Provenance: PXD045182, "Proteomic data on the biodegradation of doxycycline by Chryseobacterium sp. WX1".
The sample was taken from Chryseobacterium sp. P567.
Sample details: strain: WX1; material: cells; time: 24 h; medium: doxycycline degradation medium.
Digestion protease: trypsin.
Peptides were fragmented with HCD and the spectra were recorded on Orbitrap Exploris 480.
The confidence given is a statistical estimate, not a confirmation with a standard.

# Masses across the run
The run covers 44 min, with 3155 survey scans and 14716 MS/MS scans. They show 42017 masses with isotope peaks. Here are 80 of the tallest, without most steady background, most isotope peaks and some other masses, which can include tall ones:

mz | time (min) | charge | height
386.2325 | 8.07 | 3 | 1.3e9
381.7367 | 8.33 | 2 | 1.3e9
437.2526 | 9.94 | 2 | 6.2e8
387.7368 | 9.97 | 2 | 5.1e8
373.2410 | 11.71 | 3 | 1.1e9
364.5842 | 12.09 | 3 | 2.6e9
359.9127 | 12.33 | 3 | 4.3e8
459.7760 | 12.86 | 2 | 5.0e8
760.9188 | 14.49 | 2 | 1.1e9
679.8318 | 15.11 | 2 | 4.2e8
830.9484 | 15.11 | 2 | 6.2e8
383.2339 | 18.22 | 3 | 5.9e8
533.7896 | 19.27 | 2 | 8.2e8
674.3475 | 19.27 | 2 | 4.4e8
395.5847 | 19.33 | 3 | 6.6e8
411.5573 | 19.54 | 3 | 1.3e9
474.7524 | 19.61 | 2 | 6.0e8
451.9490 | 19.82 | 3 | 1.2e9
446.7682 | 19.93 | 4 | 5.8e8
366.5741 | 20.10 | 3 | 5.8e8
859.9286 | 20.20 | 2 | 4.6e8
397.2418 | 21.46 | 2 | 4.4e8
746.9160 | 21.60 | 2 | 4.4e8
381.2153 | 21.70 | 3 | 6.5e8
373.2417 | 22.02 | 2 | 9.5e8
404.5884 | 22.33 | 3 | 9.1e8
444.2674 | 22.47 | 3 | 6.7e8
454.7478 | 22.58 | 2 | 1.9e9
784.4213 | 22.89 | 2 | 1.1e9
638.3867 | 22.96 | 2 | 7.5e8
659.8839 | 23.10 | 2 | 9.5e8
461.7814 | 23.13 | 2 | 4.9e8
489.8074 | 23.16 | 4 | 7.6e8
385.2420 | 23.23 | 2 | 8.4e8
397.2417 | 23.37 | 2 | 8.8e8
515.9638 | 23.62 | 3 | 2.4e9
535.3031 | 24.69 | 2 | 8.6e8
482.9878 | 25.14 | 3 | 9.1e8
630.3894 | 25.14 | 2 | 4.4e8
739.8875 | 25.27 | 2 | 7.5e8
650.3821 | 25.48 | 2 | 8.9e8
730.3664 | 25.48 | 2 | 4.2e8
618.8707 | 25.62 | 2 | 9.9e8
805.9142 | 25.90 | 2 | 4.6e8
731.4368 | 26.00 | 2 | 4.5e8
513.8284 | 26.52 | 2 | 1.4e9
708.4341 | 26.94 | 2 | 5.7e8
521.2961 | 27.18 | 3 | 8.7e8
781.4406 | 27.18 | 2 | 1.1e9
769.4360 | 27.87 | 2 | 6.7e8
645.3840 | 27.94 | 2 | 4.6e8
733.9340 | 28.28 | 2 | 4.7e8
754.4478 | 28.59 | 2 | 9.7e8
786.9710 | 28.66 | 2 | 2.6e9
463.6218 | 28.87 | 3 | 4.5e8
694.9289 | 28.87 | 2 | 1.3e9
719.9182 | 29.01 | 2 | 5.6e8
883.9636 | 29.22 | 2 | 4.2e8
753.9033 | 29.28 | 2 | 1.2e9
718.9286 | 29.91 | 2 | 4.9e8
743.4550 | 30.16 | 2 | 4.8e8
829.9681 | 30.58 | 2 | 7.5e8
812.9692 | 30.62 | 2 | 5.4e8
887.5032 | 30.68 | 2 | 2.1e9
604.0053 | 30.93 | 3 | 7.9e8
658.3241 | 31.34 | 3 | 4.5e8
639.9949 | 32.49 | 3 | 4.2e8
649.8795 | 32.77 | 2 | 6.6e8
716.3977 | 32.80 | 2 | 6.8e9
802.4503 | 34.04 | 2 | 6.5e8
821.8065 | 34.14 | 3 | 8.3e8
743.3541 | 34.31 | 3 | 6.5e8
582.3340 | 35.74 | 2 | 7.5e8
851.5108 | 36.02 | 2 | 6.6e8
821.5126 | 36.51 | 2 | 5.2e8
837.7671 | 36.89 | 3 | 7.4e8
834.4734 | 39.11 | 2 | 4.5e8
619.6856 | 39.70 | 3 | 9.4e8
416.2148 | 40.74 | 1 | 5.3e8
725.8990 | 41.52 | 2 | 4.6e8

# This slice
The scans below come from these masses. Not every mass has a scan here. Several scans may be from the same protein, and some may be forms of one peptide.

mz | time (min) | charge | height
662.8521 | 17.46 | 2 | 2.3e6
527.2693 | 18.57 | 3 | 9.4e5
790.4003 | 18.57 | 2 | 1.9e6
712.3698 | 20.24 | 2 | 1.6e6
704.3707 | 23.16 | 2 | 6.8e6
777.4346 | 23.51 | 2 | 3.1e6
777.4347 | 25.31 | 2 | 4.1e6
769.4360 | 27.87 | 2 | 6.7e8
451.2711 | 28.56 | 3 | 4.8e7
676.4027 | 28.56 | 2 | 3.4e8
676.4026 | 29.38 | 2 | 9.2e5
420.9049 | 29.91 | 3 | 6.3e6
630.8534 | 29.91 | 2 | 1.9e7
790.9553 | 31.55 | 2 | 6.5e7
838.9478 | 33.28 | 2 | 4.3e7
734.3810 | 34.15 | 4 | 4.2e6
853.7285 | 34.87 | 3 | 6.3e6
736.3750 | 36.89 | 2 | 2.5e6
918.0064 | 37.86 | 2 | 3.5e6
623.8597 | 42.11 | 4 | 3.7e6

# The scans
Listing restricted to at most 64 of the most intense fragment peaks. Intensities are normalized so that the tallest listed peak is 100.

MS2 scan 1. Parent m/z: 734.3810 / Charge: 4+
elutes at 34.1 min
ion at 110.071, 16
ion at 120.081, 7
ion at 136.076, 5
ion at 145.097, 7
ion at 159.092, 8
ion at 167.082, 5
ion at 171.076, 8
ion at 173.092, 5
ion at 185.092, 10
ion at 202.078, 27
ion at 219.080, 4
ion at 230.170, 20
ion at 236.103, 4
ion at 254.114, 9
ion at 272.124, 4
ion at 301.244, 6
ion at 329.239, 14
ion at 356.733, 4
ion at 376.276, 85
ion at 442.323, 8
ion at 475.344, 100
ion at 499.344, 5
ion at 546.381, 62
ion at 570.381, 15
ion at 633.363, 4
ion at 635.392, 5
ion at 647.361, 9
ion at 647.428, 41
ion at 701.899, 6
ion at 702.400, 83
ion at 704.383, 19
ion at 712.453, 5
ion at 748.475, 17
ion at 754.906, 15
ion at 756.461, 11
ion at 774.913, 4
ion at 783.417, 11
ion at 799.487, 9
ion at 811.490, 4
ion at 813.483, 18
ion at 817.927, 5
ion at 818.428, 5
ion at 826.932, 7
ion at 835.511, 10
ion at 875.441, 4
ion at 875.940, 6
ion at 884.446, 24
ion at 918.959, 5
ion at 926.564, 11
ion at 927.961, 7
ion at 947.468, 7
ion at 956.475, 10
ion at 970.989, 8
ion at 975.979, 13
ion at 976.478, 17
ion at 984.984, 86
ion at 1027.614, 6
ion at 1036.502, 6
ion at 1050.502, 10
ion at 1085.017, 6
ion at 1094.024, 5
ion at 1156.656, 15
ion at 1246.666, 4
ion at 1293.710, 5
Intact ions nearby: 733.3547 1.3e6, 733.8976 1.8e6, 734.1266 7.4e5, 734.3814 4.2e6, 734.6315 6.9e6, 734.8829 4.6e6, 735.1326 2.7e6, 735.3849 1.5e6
Fragment ions:
imm. H 110.071
int(TA-CO) 145.097
imm. W 159.092
int(TA) 173.092
int(MS) 219.080
whole tag 230.170
a1+ 301.244
b1+ 329.239
y1+ 376.276
b2+ 442.323
y2+ 475.344
b3+ 499.344
y3+ 546.381
b4+ 570.381
b10++ 647.361
y4+ 647.428
b11++ 704.383
y5+ 748.475
b12++ 754.906
b5+ 756.461
b13++ 783.417
b6+ 813.483
b14-H2O++ 817.927
b14-NH3++ 818.428
b14++ 826.932
y6+ 835.511
b15-H2O++ 875.441
b15-NH3++ 875.940
b15++ 884.446
b16-H2O++ 918.959
b7+ 926.564
b16++ 927.961
b17-H2O++ 947.468
b17++ 956.475
b18-H2O++ 975.979
b18-NH3++ 976.478
b18++ 984.984
b8+ 1027.614
b19++ 1050.502
b20-H2O++ 1085.017
b20++ 1094.024
b9+ 1156.656
b10+ 1293.710
Matches:
1. (tmt)-VIGAWGLTEHNTGSDSGGMSTTAVK(tmt) - confident, 99%
Source protein: Cyclohexane-1-carbonyl-CoA dehydrogenase (AOB46_12260, A0A0N0ZWH3, Chryseobacterium indologenes)

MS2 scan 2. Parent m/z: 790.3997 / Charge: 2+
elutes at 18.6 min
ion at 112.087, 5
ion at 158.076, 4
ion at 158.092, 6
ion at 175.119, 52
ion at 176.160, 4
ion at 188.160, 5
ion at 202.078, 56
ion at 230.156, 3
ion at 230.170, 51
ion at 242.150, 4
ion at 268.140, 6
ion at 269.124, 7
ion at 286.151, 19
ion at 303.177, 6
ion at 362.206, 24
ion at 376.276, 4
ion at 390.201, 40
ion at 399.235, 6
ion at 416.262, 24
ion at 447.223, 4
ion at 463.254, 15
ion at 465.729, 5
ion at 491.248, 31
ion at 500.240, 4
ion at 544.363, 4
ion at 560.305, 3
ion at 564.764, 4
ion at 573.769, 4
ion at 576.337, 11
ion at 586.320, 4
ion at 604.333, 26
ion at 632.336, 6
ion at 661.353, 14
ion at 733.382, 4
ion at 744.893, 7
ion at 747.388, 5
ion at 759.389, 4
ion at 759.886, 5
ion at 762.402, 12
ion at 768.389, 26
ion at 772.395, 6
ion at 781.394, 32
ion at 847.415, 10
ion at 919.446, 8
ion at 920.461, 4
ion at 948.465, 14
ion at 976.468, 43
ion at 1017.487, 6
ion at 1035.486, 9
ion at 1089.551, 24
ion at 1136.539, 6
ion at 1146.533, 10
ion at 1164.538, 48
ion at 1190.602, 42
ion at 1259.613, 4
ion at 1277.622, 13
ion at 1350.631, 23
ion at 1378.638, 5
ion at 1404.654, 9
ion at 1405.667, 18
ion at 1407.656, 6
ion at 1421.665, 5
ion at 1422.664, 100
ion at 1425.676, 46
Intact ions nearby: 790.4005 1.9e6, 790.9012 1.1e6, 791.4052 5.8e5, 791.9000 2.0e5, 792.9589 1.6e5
Fragment ions:
imm. R-NH3 112.087
y1-NH3+ 158.092
y1+ 175.119
whole tag 230.170
int(IQ) 242.150
y2-NH3+ 286.151
y2+ 303.177
a1+ 362.206
b1+ 390.201
y3-NH3+ 399.235
y3+ 416.262
a2+ 463.254
b2+ 491.248
a3+ 576.337
b3-H2O+ 586.320
b3+ 604.333
y5+ 632.336
b4+ 661.353
y6+ 733.382
precursor-H2O++ 781.394
b6+ 847.415
y8+ 919.446
b7+ 948.465
y9+ 976.468
b8-H2O+ 1017.487
y10+ 1089.551
a9+ 1136.539
b9-H2O+ 1146.533
b9+ 1164.538
y11+ 1190.602
b10-H2O+ 1259.613
b10+ 1277.622
Matches:
1. (tmt)-C(cam)TIGEGTSEIQR - confident, 99%
Source protein: Cyclohexane-1-carbonyl-CoA dehydrogenase (AOB46_12260, A0A0N0ZWH3, Chryseobacterium indologenes)

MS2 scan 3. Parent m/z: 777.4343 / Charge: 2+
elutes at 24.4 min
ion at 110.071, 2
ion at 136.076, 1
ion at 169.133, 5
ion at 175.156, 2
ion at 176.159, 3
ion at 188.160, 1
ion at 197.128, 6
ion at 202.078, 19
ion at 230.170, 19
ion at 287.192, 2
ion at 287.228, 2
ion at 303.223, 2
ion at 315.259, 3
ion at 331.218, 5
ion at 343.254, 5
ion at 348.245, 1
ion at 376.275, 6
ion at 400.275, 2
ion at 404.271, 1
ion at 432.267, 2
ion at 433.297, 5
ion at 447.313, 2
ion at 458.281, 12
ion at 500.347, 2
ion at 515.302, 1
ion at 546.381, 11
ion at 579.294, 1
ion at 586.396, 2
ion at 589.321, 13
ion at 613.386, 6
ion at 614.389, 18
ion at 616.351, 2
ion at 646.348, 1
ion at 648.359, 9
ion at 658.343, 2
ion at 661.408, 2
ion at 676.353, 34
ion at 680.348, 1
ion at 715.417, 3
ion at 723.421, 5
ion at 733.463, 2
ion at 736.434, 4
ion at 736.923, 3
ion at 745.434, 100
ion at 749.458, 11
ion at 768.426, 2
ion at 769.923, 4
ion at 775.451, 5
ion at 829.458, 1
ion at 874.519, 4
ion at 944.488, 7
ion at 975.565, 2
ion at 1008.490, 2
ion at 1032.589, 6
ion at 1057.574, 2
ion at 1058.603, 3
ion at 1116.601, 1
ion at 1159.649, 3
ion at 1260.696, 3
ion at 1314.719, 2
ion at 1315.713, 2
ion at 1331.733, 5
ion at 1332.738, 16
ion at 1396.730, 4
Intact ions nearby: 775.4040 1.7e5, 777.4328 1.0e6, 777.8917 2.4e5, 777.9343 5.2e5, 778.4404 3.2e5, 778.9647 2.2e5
Fragment ions:
whole tag 230.170
a1+ 303.223
b1+ 331.218
y1+ 376.275
a2+ 404.271
b2+ 432.267
y2+ 433.297
b3-CH4SO+ 515.302
y3+ 546.381
b4-CH4SO+ 616.351
y4+ 661.408
b4+ 680.348
b5-CH4SO+ 715.417
precursor-CH4SO++ 745.434
precursor-H2O++ 768.426
y5+ 775.451
b6-CH4SO+ 829.458
y6+ 874.519
b7-CH4SO+ 944.488
y7+ 975.565
b7+ 1008.490
b8-CH4SO+ 1057.574
y8-CH4SO+ 1058.603
y9-CH4SO+ 1159.649
Matches:
1. (tmt)-TTM(ox)TVNDLGK(tmt) - probable, 90%
Source protein: DinB family protein (EU348_14585, A0A411DPV2, Chryseobacterium indologenes)

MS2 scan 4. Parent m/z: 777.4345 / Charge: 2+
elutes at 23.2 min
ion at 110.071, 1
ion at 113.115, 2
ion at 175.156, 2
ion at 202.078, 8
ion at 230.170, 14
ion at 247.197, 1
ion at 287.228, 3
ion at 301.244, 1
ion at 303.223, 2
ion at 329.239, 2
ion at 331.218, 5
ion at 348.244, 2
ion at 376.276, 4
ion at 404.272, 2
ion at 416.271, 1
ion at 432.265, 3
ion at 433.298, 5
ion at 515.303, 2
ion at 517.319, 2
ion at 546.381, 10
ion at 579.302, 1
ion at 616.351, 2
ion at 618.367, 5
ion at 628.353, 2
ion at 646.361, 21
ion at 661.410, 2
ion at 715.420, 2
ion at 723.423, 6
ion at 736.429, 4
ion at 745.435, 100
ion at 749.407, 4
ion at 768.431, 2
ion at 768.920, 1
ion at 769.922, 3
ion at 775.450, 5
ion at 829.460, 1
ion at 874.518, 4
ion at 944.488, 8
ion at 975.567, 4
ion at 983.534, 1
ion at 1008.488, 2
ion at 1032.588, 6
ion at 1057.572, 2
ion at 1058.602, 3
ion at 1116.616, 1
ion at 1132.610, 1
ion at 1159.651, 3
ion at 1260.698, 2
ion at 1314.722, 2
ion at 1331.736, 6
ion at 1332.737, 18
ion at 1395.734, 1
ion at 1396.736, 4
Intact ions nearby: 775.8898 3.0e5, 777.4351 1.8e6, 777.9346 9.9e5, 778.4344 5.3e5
Same precursor as scan 3. The peaks in common include that scan's b7+, y1+, y2+, y3+, y4+, y5+, y6+ and y7+.
Fragment ions:
whole tag 230.170
a1+ 303.223
b1+ 331.218
y1+ 376.276
a2+ 404.272
y2-NH3+ 416.271
b2+ 432.265
y2+ 433.298
b3-CH4SO+ 515.303
y3+ 546.381
b3+ 579.302
b4-CH4SO+ 616.351
y4+ 661.410
b5-CH4SO+ 715.420
precursor-CH4SO++ 745.435
precursor-H2O++ 768.431
precursor-NH3++ 768.920
y5+ 775.450
b6-CH4SO+ 829.460
y6+ 874.518
b7-CH4SO+ 944.488
y7+ 975.567
b7+ 1008.488
b8-CH4SO+ 1057.572
y8-CH4SO+ 1058.602
y9-CH4SO+ 1159.651
Matches:
1. (tmt)-TTM(ox)TVNDLGK(tmt) - confident, 99%
Source protein: DinB family protein (EU348_14585, A0A411DPV2, Chryseobacterium indologenes)

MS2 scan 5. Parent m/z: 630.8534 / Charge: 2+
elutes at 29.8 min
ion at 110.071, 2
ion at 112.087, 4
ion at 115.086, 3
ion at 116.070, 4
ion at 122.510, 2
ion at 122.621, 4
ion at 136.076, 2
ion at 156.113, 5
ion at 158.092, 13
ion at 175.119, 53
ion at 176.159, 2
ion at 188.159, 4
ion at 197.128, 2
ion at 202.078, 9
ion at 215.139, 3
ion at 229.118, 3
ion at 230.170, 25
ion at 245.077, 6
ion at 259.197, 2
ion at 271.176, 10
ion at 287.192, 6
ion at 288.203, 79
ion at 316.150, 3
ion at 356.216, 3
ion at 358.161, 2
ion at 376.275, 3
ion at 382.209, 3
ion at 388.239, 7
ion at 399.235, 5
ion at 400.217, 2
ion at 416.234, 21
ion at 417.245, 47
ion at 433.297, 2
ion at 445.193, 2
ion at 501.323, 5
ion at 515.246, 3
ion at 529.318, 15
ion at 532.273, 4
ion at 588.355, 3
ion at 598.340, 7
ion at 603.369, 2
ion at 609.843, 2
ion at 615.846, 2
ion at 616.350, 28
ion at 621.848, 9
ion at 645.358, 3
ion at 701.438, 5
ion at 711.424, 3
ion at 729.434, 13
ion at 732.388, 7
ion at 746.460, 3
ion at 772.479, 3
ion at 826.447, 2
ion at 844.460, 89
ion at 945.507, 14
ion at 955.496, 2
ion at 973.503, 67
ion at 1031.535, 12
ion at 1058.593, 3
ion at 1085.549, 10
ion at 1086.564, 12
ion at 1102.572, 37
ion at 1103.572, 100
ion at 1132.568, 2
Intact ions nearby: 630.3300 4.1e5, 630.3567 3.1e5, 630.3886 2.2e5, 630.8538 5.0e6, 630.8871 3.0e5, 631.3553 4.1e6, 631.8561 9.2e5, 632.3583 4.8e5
Fragment ions:
imm. R-NH3 112.087
y1-NH3+ 158.092
y1+ 175.119
int(LD) 229.118
whole tag 230.170
int(DE) 245.077
a1+ 259.197
y2-NH3+ 271.176
b1+ 287.192
y2+ 288.203
int(SLD) 316.150
int(LDE) 358.161
a2+ 388.239
y3-H2O+ 399.235
y3-NH3+ 400.217
b2+ 416.234
y3+ 417.245
int(SLDE) 445.193
a3+ 501.323
y4-NH3+ 515.246
b3+ 529.318
y4+ 532.273
a4+ 588.355
b4-H2O+ 598.340
b4+ 616.350
precursor-H2O++ 621.848
y5+ 645.358
a5+ 701.438
b5-H2O+ 711.424
b5+ 729.434
y6+ 732.388
b6-H2O+ 826.447
b6+ 844.460
a7+ 945.507
b7-H2O+ 955.496
b7+ 973.503
Matches:
1. (tmt)-GELSLDEIR - confident, 99%
Source protein: DinB family protein (EU348_14585, A0A411DPV2, Chryseobacterium indologenes)

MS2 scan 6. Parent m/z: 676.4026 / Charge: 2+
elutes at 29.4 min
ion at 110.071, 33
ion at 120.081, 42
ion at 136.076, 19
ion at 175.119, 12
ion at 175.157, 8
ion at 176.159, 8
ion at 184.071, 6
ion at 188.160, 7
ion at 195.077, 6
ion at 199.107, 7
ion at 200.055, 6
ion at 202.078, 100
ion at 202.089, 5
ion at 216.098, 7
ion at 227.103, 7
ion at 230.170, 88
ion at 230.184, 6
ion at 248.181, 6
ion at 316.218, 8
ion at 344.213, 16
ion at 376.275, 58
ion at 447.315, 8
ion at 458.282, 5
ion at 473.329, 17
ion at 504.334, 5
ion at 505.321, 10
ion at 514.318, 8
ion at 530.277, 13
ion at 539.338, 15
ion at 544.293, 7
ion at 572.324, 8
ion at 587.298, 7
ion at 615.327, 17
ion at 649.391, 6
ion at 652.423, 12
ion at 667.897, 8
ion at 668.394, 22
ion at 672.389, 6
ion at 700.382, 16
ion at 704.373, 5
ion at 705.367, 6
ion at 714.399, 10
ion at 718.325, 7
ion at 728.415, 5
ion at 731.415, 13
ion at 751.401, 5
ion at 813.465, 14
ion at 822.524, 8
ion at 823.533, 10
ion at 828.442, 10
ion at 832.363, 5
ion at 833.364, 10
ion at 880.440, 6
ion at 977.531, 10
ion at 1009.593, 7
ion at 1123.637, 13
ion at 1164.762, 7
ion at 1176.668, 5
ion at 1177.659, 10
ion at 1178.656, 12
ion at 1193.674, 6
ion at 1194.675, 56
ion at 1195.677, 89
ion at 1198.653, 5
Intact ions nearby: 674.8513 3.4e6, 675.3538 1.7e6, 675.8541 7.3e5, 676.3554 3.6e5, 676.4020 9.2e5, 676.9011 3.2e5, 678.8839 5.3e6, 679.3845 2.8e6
Fragment ions:
imm. Y 136.076
whole tag 230.170
a1+ 316.218
b1+ 344.213
y1+ 376.275
b3+ 530.277
y2+ 539.338
b4+ 587.298
y3+ 652.423
a5+ 672.389
b5+ 700.382
b6+ 813.465
y5+ 822.524
Matches:
1. (tmt)-NGEGLLYK(tmt) - confident, 98%
Source protein: DinB family protein (EU348_14585, A0A411DPV2, Chryseobacterium indologenes)

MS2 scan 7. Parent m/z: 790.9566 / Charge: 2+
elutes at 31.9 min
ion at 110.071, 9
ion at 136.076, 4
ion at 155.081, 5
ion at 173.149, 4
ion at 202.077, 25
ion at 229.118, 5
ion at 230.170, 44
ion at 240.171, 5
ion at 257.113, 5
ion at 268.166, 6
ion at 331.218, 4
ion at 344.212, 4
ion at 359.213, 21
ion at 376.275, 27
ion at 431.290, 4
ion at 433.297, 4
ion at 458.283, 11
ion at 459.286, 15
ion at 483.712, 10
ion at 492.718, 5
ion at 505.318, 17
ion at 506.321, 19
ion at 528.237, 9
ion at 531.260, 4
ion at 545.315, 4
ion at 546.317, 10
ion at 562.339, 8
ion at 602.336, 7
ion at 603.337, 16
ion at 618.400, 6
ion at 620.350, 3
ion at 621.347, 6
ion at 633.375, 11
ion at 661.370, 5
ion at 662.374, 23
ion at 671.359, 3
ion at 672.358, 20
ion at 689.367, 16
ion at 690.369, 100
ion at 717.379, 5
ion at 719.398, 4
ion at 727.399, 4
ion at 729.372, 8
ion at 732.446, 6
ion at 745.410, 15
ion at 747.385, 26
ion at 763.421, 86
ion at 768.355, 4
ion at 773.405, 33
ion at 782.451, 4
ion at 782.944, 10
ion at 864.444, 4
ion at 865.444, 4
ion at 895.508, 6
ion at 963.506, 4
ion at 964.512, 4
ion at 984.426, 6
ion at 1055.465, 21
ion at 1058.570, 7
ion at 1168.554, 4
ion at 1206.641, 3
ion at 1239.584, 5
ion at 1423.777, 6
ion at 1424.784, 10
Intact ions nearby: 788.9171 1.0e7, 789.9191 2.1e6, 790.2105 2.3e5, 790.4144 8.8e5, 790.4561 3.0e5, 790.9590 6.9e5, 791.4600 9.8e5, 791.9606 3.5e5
Fragment ions:
whole tag 230.170
b1+ 344.212
y1+ 376.275
y6-H2O++ 459.286
y2+ 505.318
y8++ 562.339
y3+ 618.400
b5+ 717.379
precursor-NH3++ 782.451
b6+ 864.444
b6+ M+1 865.444
b7+ 963.506
b7+ M+1 964.512
b8-H2O+ 1058.570
Matches:
1. (tmt)-NNSTAFVLEK(tmt) - probable, 90%
Source protein: Cyclohexane-1-carbonyl-CoA dehydrogenase (AOB46_12260, A0A0N0ZWH3, Chryseobacterium indologenes)

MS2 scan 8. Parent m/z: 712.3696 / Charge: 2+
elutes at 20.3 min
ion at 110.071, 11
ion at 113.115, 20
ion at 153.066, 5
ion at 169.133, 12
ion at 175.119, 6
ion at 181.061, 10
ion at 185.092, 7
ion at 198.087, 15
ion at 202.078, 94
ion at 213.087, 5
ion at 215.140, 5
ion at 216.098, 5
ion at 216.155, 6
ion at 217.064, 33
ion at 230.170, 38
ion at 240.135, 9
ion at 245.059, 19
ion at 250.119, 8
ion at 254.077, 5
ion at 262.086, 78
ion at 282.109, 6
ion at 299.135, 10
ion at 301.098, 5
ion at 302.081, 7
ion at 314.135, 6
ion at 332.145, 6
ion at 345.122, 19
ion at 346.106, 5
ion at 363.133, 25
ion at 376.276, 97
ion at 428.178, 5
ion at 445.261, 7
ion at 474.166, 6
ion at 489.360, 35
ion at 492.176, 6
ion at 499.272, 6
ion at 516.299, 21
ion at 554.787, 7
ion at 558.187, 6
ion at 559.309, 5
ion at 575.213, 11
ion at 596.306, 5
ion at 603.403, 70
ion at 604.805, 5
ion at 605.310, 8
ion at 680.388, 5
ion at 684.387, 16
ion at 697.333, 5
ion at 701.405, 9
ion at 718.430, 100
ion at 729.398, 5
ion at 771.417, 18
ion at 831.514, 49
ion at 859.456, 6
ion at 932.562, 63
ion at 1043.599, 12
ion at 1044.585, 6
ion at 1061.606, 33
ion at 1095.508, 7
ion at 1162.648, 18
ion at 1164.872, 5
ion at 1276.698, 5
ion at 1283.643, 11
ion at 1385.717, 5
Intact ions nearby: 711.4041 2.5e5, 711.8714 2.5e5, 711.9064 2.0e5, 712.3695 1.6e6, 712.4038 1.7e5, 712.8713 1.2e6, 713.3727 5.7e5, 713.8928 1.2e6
Fragment ions:
b2-CH4SO+ 198.087
int(TI) 215.140
int(NT) 216.098
whole tag 230.170
b2-NH3+ 245.059
b2+ 262.086
b3-CH4SO+ 299.135
int(TET-H2O) 314.135
int(TET) 332.145
b3-H2O+ 345.122
b3-NH3+ 346.106
b3+ 363.133
y1+ 376.276
b4-CH4SO+ 428.178
b4-H2O+ 474.166
y2+ 489.360
b4+ 492.176
b5-H2O+ 575.213
y3+ 603.403
y4-NH3+ 701.405
y4+ 718.430
y5+ 831.514
y6+ 932.562
y7-H2O+ 1043.599
y7-NH3+ 1044.585
y7+ 1061.606
y8+ 1162.648
y9+ 1276.698
Matches:
1. M(ox)NTETIDNIK(tmt) - confident, 99%
Source protein: Cyclohexane-1-carbonyl-CoA dehydrogenase (AOB46_12260, A0A0N0ZWH3, Chryseobacterium indologenes)

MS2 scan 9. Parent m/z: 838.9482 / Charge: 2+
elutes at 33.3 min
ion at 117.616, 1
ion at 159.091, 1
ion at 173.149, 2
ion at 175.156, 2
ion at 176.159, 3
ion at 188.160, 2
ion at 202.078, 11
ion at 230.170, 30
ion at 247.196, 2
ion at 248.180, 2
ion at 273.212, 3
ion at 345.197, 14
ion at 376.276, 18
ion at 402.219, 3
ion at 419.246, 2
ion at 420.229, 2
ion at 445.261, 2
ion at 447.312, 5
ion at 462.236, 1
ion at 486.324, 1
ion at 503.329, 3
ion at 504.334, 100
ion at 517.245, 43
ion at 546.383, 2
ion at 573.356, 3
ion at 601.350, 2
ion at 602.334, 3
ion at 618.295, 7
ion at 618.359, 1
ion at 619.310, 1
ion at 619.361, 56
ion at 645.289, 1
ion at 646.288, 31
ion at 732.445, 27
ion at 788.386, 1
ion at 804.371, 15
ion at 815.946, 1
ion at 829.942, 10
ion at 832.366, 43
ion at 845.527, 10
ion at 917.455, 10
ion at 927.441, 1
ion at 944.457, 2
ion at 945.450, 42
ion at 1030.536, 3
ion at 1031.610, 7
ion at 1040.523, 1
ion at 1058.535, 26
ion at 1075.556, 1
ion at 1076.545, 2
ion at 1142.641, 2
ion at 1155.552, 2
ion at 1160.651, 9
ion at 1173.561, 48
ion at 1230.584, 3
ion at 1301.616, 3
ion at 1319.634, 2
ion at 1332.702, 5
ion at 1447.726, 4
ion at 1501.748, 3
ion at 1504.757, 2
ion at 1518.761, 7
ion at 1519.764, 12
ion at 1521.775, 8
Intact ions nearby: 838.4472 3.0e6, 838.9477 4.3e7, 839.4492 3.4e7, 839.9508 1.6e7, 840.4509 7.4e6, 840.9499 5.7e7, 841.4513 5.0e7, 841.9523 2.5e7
Fragment ions:
imm. W 159.091
whole tag 230.170
b1+ 345.197
y1+ 376.276
b2+ 402.219
y2+ 447.312
y3-H2O+ 486.324
y3+ 504.334
b3+ 517.245
y4-H2O+ 601.350
y4-NH3+ 602.334
a4+ 618.295
y4+ 619.361
b4+ 646.288
y5+ 732.445
a5+ 804.371
precursor-H2O++ 829.942
b5+ 832.366
y6+ 845.527
a6+ 917.455
b6-H2O+ 927.441
b6+ 945.450
a7+ 1030.536
y7+ 1031.610
b7-H2O+ 1040.523
b7+ 1058.535
y8-H2O+ 1142.641
b8-H2O+ 1155.552
y8+ 1160.651
b8+ 1173.561
b9+ 1230.584
b10+ 1301.616
y10+ 1332.702
Matches:
1. (tmt)-DGDEWIIN(deam)GAK(tmt) - confident, 99%
Source protein: Cyclohexane-1-carbonyl-CoA dehydrogenase (AOB46_12260, A0A0N0ZWH3, Chryseobacterium indologenes)

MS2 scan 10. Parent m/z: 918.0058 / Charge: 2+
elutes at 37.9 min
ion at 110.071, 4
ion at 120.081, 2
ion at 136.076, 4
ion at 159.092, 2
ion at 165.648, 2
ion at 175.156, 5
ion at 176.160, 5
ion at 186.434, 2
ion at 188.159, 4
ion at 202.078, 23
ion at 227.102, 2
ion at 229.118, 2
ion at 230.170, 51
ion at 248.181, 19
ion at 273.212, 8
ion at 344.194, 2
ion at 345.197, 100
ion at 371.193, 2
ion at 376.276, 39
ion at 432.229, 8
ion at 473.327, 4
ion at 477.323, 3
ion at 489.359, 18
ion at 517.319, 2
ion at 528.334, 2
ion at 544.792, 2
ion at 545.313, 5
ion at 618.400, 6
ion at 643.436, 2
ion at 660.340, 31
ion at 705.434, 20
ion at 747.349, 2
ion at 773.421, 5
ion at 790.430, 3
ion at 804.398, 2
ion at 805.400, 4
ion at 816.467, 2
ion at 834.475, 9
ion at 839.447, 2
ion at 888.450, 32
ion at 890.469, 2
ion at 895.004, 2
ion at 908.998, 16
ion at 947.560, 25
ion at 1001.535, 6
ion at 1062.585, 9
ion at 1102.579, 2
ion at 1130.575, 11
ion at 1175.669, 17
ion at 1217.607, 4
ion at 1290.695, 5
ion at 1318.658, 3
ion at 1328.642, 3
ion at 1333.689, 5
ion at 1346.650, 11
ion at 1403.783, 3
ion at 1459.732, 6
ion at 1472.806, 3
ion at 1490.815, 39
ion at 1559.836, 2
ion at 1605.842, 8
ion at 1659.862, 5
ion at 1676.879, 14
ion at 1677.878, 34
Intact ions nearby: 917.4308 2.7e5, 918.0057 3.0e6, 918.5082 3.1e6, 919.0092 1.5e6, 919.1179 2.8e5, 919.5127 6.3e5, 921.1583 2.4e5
Fragment ions:
int(LD) 229.118
whole tag 230.170
b1+ 345.197
y1+ 376.276
b2+ 432.229
y2+ 489.359
a3+ 517.319
b3+ 545.313
y3+ 618.400
b4+ 660.340
y4+ 705.434
b5+ 773.421
y5-H2O+ 816.467
y5+ 834.475
b6+ 888.450
precursor-H2O++ 908.998
y6+ 947.560
b7+ 1001.535
y7+ 1062.585
a8+ 1102.579
b8+ 1130.575
y8+ 1175.669
b9+ 1217.607
y9+ 1290.695
a10+ 1318.658
b10-H2O+ 1328.642
b10+ 1346.650
y10+ 1403.783
b11+ 1459.732
y11-H2O+ 1472.806
y11+ 1490.815
Matches:
1. (tmt)-N(deam)SLDLDLESEIK(tmt) - confident, 99%
Source protein: DinB family protein (EU348_14585, A0A411DPV2, Chryseobacterium indologenes)

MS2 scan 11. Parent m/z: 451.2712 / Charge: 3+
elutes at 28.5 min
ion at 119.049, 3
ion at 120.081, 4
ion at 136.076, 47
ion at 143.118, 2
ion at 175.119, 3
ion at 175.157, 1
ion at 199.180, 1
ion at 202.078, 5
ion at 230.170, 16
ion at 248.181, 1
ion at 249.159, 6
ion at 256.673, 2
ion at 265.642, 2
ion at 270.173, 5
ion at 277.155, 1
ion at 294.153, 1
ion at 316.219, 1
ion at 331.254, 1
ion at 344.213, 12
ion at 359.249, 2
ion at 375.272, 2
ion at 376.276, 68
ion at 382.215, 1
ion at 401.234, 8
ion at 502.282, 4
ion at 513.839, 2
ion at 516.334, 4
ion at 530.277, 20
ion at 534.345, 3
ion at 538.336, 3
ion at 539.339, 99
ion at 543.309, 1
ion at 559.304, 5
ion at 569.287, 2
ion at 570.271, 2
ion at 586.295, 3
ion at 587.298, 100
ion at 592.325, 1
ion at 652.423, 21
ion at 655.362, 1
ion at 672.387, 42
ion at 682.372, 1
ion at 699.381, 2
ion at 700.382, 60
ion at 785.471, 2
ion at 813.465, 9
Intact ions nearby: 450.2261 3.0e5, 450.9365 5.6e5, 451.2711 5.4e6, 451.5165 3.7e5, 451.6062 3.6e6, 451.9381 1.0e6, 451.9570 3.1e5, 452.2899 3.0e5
The same neutral mass as scan 6, in a different charge state. Shared peaks include scan 6's b1+, b3+, b4+, b5+, b6+, y1+, y2+ and y3+.
Fragment ions:
imm. Y 136.076
whole tag 230.170
int(LY-CO) 249.159
y2++ 270.173
int(LY) 277.155
a1+ 316.219
b1+ 344.213
y1-NH3+ 359.249
y1+ 376.276
b2+ 401.234
a3+ 502.282
b3+ 530.277
y2+ 539.339
a4+ 559.304
b4-H2O+ 569.287
b4-NH3+ 570.271
b4+ 587.298
y3+ 652.423
a5+ 672.387
b5-H2O+ 682.372
b5+ 700.382
a6+ 785.471
b6+ 813.465
Matches:
1. (tmt)-NGEGLLYK(tmt) - confident, 99%
Source protein: DinB family protein (EU348_14585, A0A411DPV2, Chryseobacterium indologenes)

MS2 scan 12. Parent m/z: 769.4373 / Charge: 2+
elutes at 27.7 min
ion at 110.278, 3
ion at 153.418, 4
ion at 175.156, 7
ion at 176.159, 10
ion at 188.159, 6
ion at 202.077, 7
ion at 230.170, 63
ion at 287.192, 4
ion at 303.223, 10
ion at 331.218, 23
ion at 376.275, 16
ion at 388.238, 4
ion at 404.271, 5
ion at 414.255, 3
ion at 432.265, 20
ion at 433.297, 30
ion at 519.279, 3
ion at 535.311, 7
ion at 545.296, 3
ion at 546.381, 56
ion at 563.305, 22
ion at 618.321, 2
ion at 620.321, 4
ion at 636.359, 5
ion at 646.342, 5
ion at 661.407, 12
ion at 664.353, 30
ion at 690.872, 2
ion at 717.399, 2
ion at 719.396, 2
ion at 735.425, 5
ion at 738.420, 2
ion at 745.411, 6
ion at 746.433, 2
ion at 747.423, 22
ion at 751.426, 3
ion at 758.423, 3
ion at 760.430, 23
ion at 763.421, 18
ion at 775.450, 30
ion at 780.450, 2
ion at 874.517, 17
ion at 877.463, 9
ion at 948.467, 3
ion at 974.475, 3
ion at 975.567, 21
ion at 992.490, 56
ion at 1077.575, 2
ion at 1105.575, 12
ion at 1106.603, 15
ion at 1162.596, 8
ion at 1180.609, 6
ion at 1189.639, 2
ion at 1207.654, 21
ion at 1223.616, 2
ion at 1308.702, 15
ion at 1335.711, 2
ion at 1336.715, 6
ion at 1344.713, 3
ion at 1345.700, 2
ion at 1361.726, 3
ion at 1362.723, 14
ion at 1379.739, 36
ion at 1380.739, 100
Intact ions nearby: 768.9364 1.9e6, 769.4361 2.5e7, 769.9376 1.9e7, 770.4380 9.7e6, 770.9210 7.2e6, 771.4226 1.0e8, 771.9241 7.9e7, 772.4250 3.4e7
Against scan 3, this peptide measures about 15.99 Da lighter. Shared peaks include scan 3's b2+, y1+, y2+, y3+, y4+, y5+, y6+ and y7+. Moved by the same mass: scan 3's b4+ to 664.353, b7+ to 992.490.
Fragment ions:
whole tag 230.170
a1+ 303.223
b1+ 331.218
y1+ 376.275
a2+ 404.271
b2-H2O+ 414.255
b2+ 432.265
y2+ 433.297
a3+ 535.311
b3-H2O+ 545.296
y3+ 546.381
b3+ 563.305
a4+ 636.359
b4-H2O+ 646.342
y4+ 661.407
b4+ 664.353
a5+ 735.425
b5-H2O+ 745.411
y5-NH3+ 758.423
precursor-H2O++ 760.430
b5+ 763.421
y5+ 775.450
y6+ 874.517
b6+ 877.463
b7-H2O+ 974.475
y7+ 975.567
b7+ 992.490
a8+ 1077.575
b8+ 1105.575
y8+ 1106.603
b9+ 1162.596
y9-H2O+ 1189.639
y9+ 1207.654
Matches:
1. (tmt)-TTMTVNDLGK(tmt) - confident, 99%
Source protein: DinB family protein (EU348_14585, A0A411DPV2, Chryseobacterium indologenes)

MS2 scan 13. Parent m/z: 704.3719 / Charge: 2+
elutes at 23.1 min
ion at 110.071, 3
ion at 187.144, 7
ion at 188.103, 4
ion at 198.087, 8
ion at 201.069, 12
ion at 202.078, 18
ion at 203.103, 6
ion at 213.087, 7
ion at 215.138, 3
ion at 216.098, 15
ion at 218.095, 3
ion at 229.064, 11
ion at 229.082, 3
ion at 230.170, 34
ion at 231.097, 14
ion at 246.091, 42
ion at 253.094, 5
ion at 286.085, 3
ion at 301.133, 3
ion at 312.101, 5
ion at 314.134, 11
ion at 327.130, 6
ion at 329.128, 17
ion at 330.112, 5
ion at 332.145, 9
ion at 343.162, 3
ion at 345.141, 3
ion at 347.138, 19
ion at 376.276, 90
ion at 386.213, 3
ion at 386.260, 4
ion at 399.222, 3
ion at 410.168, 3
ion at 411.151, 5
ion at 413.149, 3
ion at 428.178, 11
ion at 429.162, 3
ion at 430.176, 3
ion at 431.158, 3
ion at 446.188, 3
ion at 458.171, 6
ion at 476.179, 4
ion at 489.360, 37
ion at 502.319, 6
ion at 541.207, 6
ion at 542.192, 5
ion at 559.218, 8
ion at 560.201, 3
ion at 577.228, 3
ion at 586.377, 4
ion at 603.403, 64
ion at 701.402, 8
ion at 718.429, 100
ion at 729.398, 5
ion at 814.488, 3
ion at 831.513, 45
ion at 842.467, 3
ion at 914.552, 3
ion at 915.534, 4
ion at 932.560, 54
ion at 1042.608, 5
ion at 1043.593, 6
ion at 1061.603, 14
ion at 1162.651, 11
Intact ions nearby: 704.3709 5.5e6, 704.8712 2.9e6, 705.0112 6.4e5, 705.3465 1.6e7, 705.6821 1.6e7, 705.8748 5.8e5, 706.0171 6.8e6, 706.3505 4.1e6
Against scan 8, this peptide measures about 16.00 Da lighter. Recurring here: that scan's y1+, y2+, y3+, y4+, y5+, y6+, y7+ and y8+. Moved by the same mass: scan 8's b2+ to 246.091, b3+ to 347.138, b4+ to 476.179.
Fragment ions:
int(TI-CO) 187.144
int(NT-CO) 188.103
int(NT-H2O) 198.087
int(TE-CO) 203.103
int(TE-H2O) 213.087
int(TI) 215.138
int(NT) 216.098
a2+ 218.095
b2-NH3+ 229.064
whole tag 230.170
int(TE) 231.097
b2+ 246.091
int(TET-H2O) 314.134
int(NTE-H2O) 327.130
b3-H2O+ 329.128
b3-NH3+ 330.112
int(TET) 332.145
int(IDN) 343.162
int(NTE) 345.141
b3+ 347.138
y1+ 376.276
int(NTET) 446.188
b4-H2O+ 458.171
b4+ 476.179
y2+ 489.360
b5-H2O+ 559.218
b5-NH3+ 560.201
b5+ 577.228
y3-NH3+ 586.377
y3+ 603.403
y4-NH3+ 701.402
y4+ 718.429
y5-NH3+ 814.488
y5+ 831.513
y6-H2O+ 914.552
y6-NH3+ 915.534
y6+ 932.560
y7-H2O+ 1043.593
y7+ 1061.603
y8+ 1162.651
Matches:
1. MNTETIDNIK(tmt) - confident, 99%
Source protein: Cyclohexane-1-carbonyl-CoA dehydrogenase (AOB46_12260, A0A0N0ZWH3, Chryseobacterium indologenes)

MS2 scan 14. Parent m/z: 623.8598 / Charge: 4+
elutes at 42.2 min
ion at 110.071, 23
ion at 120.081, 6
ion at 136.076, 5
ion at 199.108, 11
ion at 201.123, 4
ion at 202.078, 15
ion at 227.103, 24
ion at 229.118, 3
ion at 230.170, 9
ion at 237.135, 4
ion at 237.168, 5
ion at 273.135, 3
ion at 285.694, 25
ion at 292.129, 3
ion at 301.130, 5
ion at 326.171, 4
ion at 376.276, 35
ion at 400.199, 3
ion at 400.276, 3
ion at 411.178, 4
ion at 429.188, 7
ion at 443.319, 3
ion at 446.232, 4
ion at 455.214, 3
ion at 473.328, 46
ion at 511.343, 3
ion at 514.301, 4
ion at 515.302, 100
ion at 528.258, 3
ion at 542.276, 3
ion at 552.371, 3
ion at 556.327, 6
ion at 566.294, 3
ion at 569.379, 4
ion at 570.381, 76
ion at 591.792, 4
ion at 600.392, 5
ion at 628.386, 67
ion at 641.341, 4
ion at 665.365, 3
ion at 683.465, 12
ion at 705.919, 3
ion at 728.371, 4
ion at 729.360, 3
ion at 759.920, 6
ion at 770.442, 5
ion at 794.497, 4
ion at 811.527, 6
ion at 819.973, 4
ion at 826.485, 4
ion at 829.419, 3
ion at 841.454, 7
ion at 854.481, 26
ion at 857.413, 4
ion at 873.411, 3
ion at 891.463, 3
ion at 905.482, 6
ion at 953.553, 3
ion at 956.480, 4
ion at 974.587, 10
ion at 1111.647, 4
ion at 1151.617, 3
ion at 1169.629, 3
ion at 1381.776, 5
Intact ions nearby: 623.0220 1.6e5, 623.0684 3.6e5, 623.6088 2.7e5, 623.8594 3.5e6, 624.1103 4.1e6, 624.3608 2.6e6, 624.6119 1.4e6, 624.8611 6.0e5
Fragment ions:
imm. H 110.071
imm. Y 136.076
int(PE-CO) 199.108
int(SI) 201.123
int(PE) 227.103
int(LD) 229.118
whole tag 230.170
int(VH) 237.135
y2++ 237.168
int(HY-CO) 273.135
y3++ 285.694
int(YQ) 292.129
int(HY) 301.130
int(DIP) 326.171
y1+ 376.276
int(VHY) 400.199
b2+ 400.276
int(HYQ) 429.188
int(DIPE) 455.214
y2+ 473.328
b3+ 515.302
int(VHYQ) 528.258
y3-H2O+ 552.371
y7++ 556.327
y3+ 570.381
a4+ 600.392
b4+ 628.386
y4+ 683.465
y10++ 705.919
b12++ 759.920
y11++ 770.442
y5-NH3+ 794.497
y5+ 811.527
y12++ 819.973
a6+ 826.485
b13++ 841.454
b6+ 854.481
b14++ 905.482
b7+ 953.553
y6+ 974.587
y7+ 1111.647
b9-H2O+ 1151.617
b9+ 1169.629
b11+ 1381.776
Matches:
1. (tmt)-GLDIPEVESIVHYQLPPK(tmt) - confident, 99%
Source protein: DEAD/DEAH box helicase (EU348_08635, A0A411DLK8, Chryseobacterium indologenes)

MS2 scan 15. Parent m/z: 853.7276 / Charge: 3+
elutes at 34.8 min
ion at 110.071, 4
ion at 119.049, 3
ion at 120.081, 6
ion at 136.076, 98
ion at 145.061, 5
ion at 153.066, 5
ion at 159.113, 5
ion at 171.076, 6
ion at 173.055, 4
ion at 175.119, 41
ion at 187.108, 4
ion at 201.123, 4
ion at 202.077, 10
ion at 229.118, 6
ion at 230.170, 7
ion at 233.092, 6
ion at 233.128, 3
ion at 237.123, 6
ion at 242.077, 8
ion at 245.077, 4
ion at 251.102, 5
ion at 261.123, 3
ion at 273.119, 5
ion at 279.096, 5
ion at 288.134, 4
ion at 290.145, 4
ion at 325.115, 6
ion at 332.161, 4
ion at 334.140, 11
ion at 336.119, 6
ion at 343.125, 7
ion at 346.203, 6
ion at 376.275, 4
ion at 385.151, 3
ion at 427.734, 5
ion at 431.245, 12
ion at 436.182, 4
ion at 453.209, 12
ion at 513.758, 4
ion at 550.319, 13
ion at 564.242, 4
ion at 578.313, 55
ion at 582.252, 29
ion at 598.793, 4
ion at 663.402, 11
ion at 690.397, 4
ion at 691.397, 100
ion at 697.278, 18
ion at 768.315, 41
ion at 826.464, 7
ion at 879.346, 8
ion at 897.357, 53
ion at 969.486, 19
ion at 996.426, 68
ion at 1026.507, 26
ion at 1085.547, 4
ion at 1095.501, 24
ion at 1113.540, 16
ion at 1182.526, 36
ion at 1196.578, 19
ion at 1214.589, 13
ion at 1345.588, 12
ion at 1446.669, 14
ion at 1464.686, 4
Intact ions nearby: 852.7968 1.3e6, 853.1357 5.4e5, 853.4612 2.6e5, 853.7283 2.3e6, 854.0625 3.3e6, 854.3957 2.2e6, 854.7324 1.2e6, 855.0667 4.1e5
Fragment ions:
imm. F 120.081
imm. Y 136.076
int(GS) 145.061
int(SV-CO) 159.113
int(N(deam)G) 173.055
y1+ 175.119
int(SV) 187.108
int(VE-CO) 201.123
int(VE) 229.118
whole tag 230.170
int(YS-H2O) 233.092
int(DE) 245.077
int(YS) 251.102
y2-NH3+ 273.119
int(YN(deam)) 279.096
y2+ 290.145
int(YN(deam)G) 336.119
b2+ 431.245
y3-NH3+ 436.182
y3+ 453.209
a3+ 550.319
y4-H2O+ 564.242
b3+ 578.313
y4+ 582.252
a4+ 663.402
b4+ 691.397
y5+ 697.278
y6+ 768.315
y7-H2O+ 879.346
y7+ 897.357
b6+ 969.486
y8+ 996.426
b7+ 1026.507
a8+ 1085.547
y9+ 1095.501
b8+ 1113.540
y10+ 1182.526
b9-H2O+ 1196.578
b9+ 1214.589
y11+ 1345.588
b11-H2O+ 1446.669
b11+ 1464.686
Matches:
1. (tmt)-SNFLYN(deam)GSTYSVVEADEYDR - confident, 99%
Source protein: UDP-N-acetylmuramate--L-alanine ligase (murC, A0AAD0YXH2, Chryseobacterium indologenes)

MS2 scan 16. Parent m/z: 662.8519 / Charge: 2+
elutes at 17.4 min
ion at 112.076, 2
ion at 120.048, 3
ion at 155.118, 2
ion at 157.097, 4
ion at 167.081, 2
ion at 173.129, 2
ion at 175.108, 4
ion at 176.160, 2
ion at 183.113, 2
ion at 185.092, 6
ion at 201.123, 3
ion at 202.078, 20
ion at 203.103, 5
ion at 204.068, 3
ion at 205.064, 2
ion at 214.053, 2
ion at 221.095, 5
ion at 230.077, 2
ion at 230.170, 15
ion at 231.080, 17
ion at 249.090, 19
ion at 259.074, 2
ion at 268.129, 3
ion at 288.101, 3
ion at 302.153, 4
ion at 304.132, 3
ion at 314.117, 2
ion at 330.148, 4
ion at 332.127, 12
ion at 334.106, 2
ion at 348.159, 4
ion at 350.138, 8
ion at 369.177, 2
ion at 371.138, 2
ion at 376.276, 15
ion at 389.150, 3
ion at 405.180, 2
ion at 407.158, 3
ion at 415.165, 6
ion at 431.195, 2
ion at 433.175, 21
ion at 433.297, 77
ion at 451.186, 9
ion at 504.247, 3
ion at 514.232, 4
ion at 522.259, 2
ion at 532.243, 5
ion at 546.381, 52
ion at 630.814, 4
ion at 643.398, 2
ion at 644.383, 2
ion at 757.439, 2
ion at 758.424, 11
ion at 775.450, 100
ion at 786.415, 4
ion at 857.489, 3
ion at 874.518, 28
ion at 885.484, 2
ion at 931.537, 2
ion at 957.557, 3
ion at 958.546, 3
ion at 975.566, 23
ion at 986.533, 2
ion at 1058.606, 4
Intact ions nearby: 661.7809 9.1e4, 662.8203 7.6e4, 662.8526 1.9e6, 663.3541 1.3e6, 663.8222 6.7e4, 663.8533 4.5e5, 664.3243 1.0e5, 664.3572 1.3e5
Against scan 3, the neutral mass is about 229.16 Da lighter. Shared peaks include that scan's y1+, y2+, y3+, y5+, y6+ and y7+. Moved by the same mass: scan 3's b2+ to 203.103, b4+ to 451.186.
Fragment ions:
int(TV-CO) 173.129
a2+ 175.108
int(TV-H2O) 183.113
b2-H2O+ 185.092
int(TV) 201.123
b2+ 203.103
int(TM(ox)-CO) 221.095
int(ND) 230.077
whole tag 230.170
int(TM(ox)-H2O) 231.080
int(TM(ox)) 249.090
int(M(ox)TV-H2O) 330.148
b3-H2O+ 332.127
int(M(ox)TV) 348.159
b3+ 350.138
y1+ 376.276
b4-H2O+ 433.175
y2+ 433.297
b4+ 451.186
b5-H2O+ 532.243
y3+ 546.381
y4-H2O+ 643.398
y4-NH3+ 644.383
y5-H2O+ 757.439
y5-NH3+ 758.424
y5+ 775.450
y6-NH3+ 857.489
y6+ 874.518
y7-H2O+ 957.557
y7-NH3+ 958.546
y7+ 975.566
y8-CH4SO+ 1058.606
Matches:
1. TTM(ox)TVNDLGK(tmt) - confident, 99%
Source protein: DinB family protein (EU348_14585, A0A411DPV2, Chryseobacterium indologenes)

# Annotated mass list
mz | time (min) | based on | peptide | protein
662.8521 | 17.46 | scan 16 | TTM(ox)TVNDLGK(tmt) | DinB family protein (A0A411DPV2)
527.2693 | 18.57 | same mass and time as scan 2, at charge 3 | (tmt)-C(cam)TIGEGTSEIQR | Cyclohexane-1-carbonyl-CoA dehydrogenase (A0A0N0ZWH3)
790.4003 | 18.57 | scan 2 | (tmt)-C(cam)TIGEGTSEIQR | Cyclohexane-1-carbonyl-CoA dehydrogenase (A0A0N0ZWH3)
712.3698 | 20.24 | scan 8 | M(ox)NTETIDNIK(tmt) | Cyclohexane-1-carbonyl-CoA dehydrogenase (A0A0N0ZWH3)
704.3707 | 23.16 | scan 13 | MNTETIDNIK(tmt) | Cyclohexane-1-carbonyl-CoA dehydrogenase (A0A0N0ZWH3)
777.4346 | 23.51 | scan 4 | (tmt)-TTM(ox)TVNDLGK(tmt) | DinB family protein (A0A411DPV2)
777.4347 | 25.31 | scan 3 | (tmt)-TTM(ox)TVNDLGK(tmt) | DinB family protein (A0A411DPV2)
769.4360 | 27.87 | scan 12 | (tmt)-TTMTVNDLGK(tmt) | DinB family protein (A0A411DPV2)
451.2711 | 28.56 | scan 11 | (tmt)-NGEGLLYK(tmt) | DinB family protein (A0A411DPV2)
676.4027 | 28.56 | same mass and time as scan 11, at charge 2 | (tmt)-NGEGLLYK(tmt) | DinB family protein (A0A411DPV2)
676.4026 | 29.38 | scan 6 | (tmt)-NGEGLLYK(tmt) | DinB family protein (A0A411DPV2)
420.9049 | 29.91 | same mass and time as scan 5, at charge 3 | (tmt)-GELSLDEIR | DinB family protein (A0A411DPV2)
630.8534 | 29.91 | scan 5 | (tmt)-GELSLDEIR | DinB family protein (A0A411DPV2)
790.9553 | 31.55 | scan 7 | (tmt)-NNSTAFVLEK(tmt) | Cyclohexane-1-carbonyl-CoA dehydrogenase (A0A0N0ZWH3)
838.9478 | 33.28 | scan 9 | (tmt)-DGDEWIIN(deam)GAK(tmt) | Cyclohexane-1-carbonyl-CoA dehydrogenase (A0A0N0ZWH3)
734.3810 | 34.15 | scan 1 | (tmt)-VIGAWGLTEHNTGSDSGGMSTTAVK(tmt) | Cyclohexane-1-carbonyl-CoA dehydrogenase (A0A0N0ZWH3)
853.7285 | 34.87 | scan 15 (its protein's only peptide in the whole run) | (tmt)-SNFLYN(deam)GSTYSVVEADEYDR | murC (rests on one peptide)
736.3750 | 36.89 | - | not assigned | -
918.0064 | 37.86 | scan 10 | (tmt)-N(deam)SLDLDLESEIK(tmt) | DinB family protein (A0A411DPV2)
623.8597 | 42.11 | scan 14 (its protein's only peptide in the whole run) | (tmt)-GLDIPEVESIVHYQLPPK(tmt) | DEAD/DEAH box helicase (A0A411DLK8) (rests on one peptide)

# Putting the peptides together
- Scans 1, 2, 7, 8, 9 and 13: 5 peptides of Cyclohexane-1-carbonyl-CoA dehydrogenase (AOB46_12260, A0A0N0ZWH3, Chryseobacterium indologenes). These scans cover residues 1-10, 119-154, 179-188 and 359-370 of its 379 residues.
- Scans 3, 4, 5, 6, 10, 11, 12 and 16: 4 peptides of DinB family protein (EU348_14585, A0A411DPV2, Chryseobacterium indologenes). These scans cover residues 71-82, 112-120 and 139-156 of its 187 residues.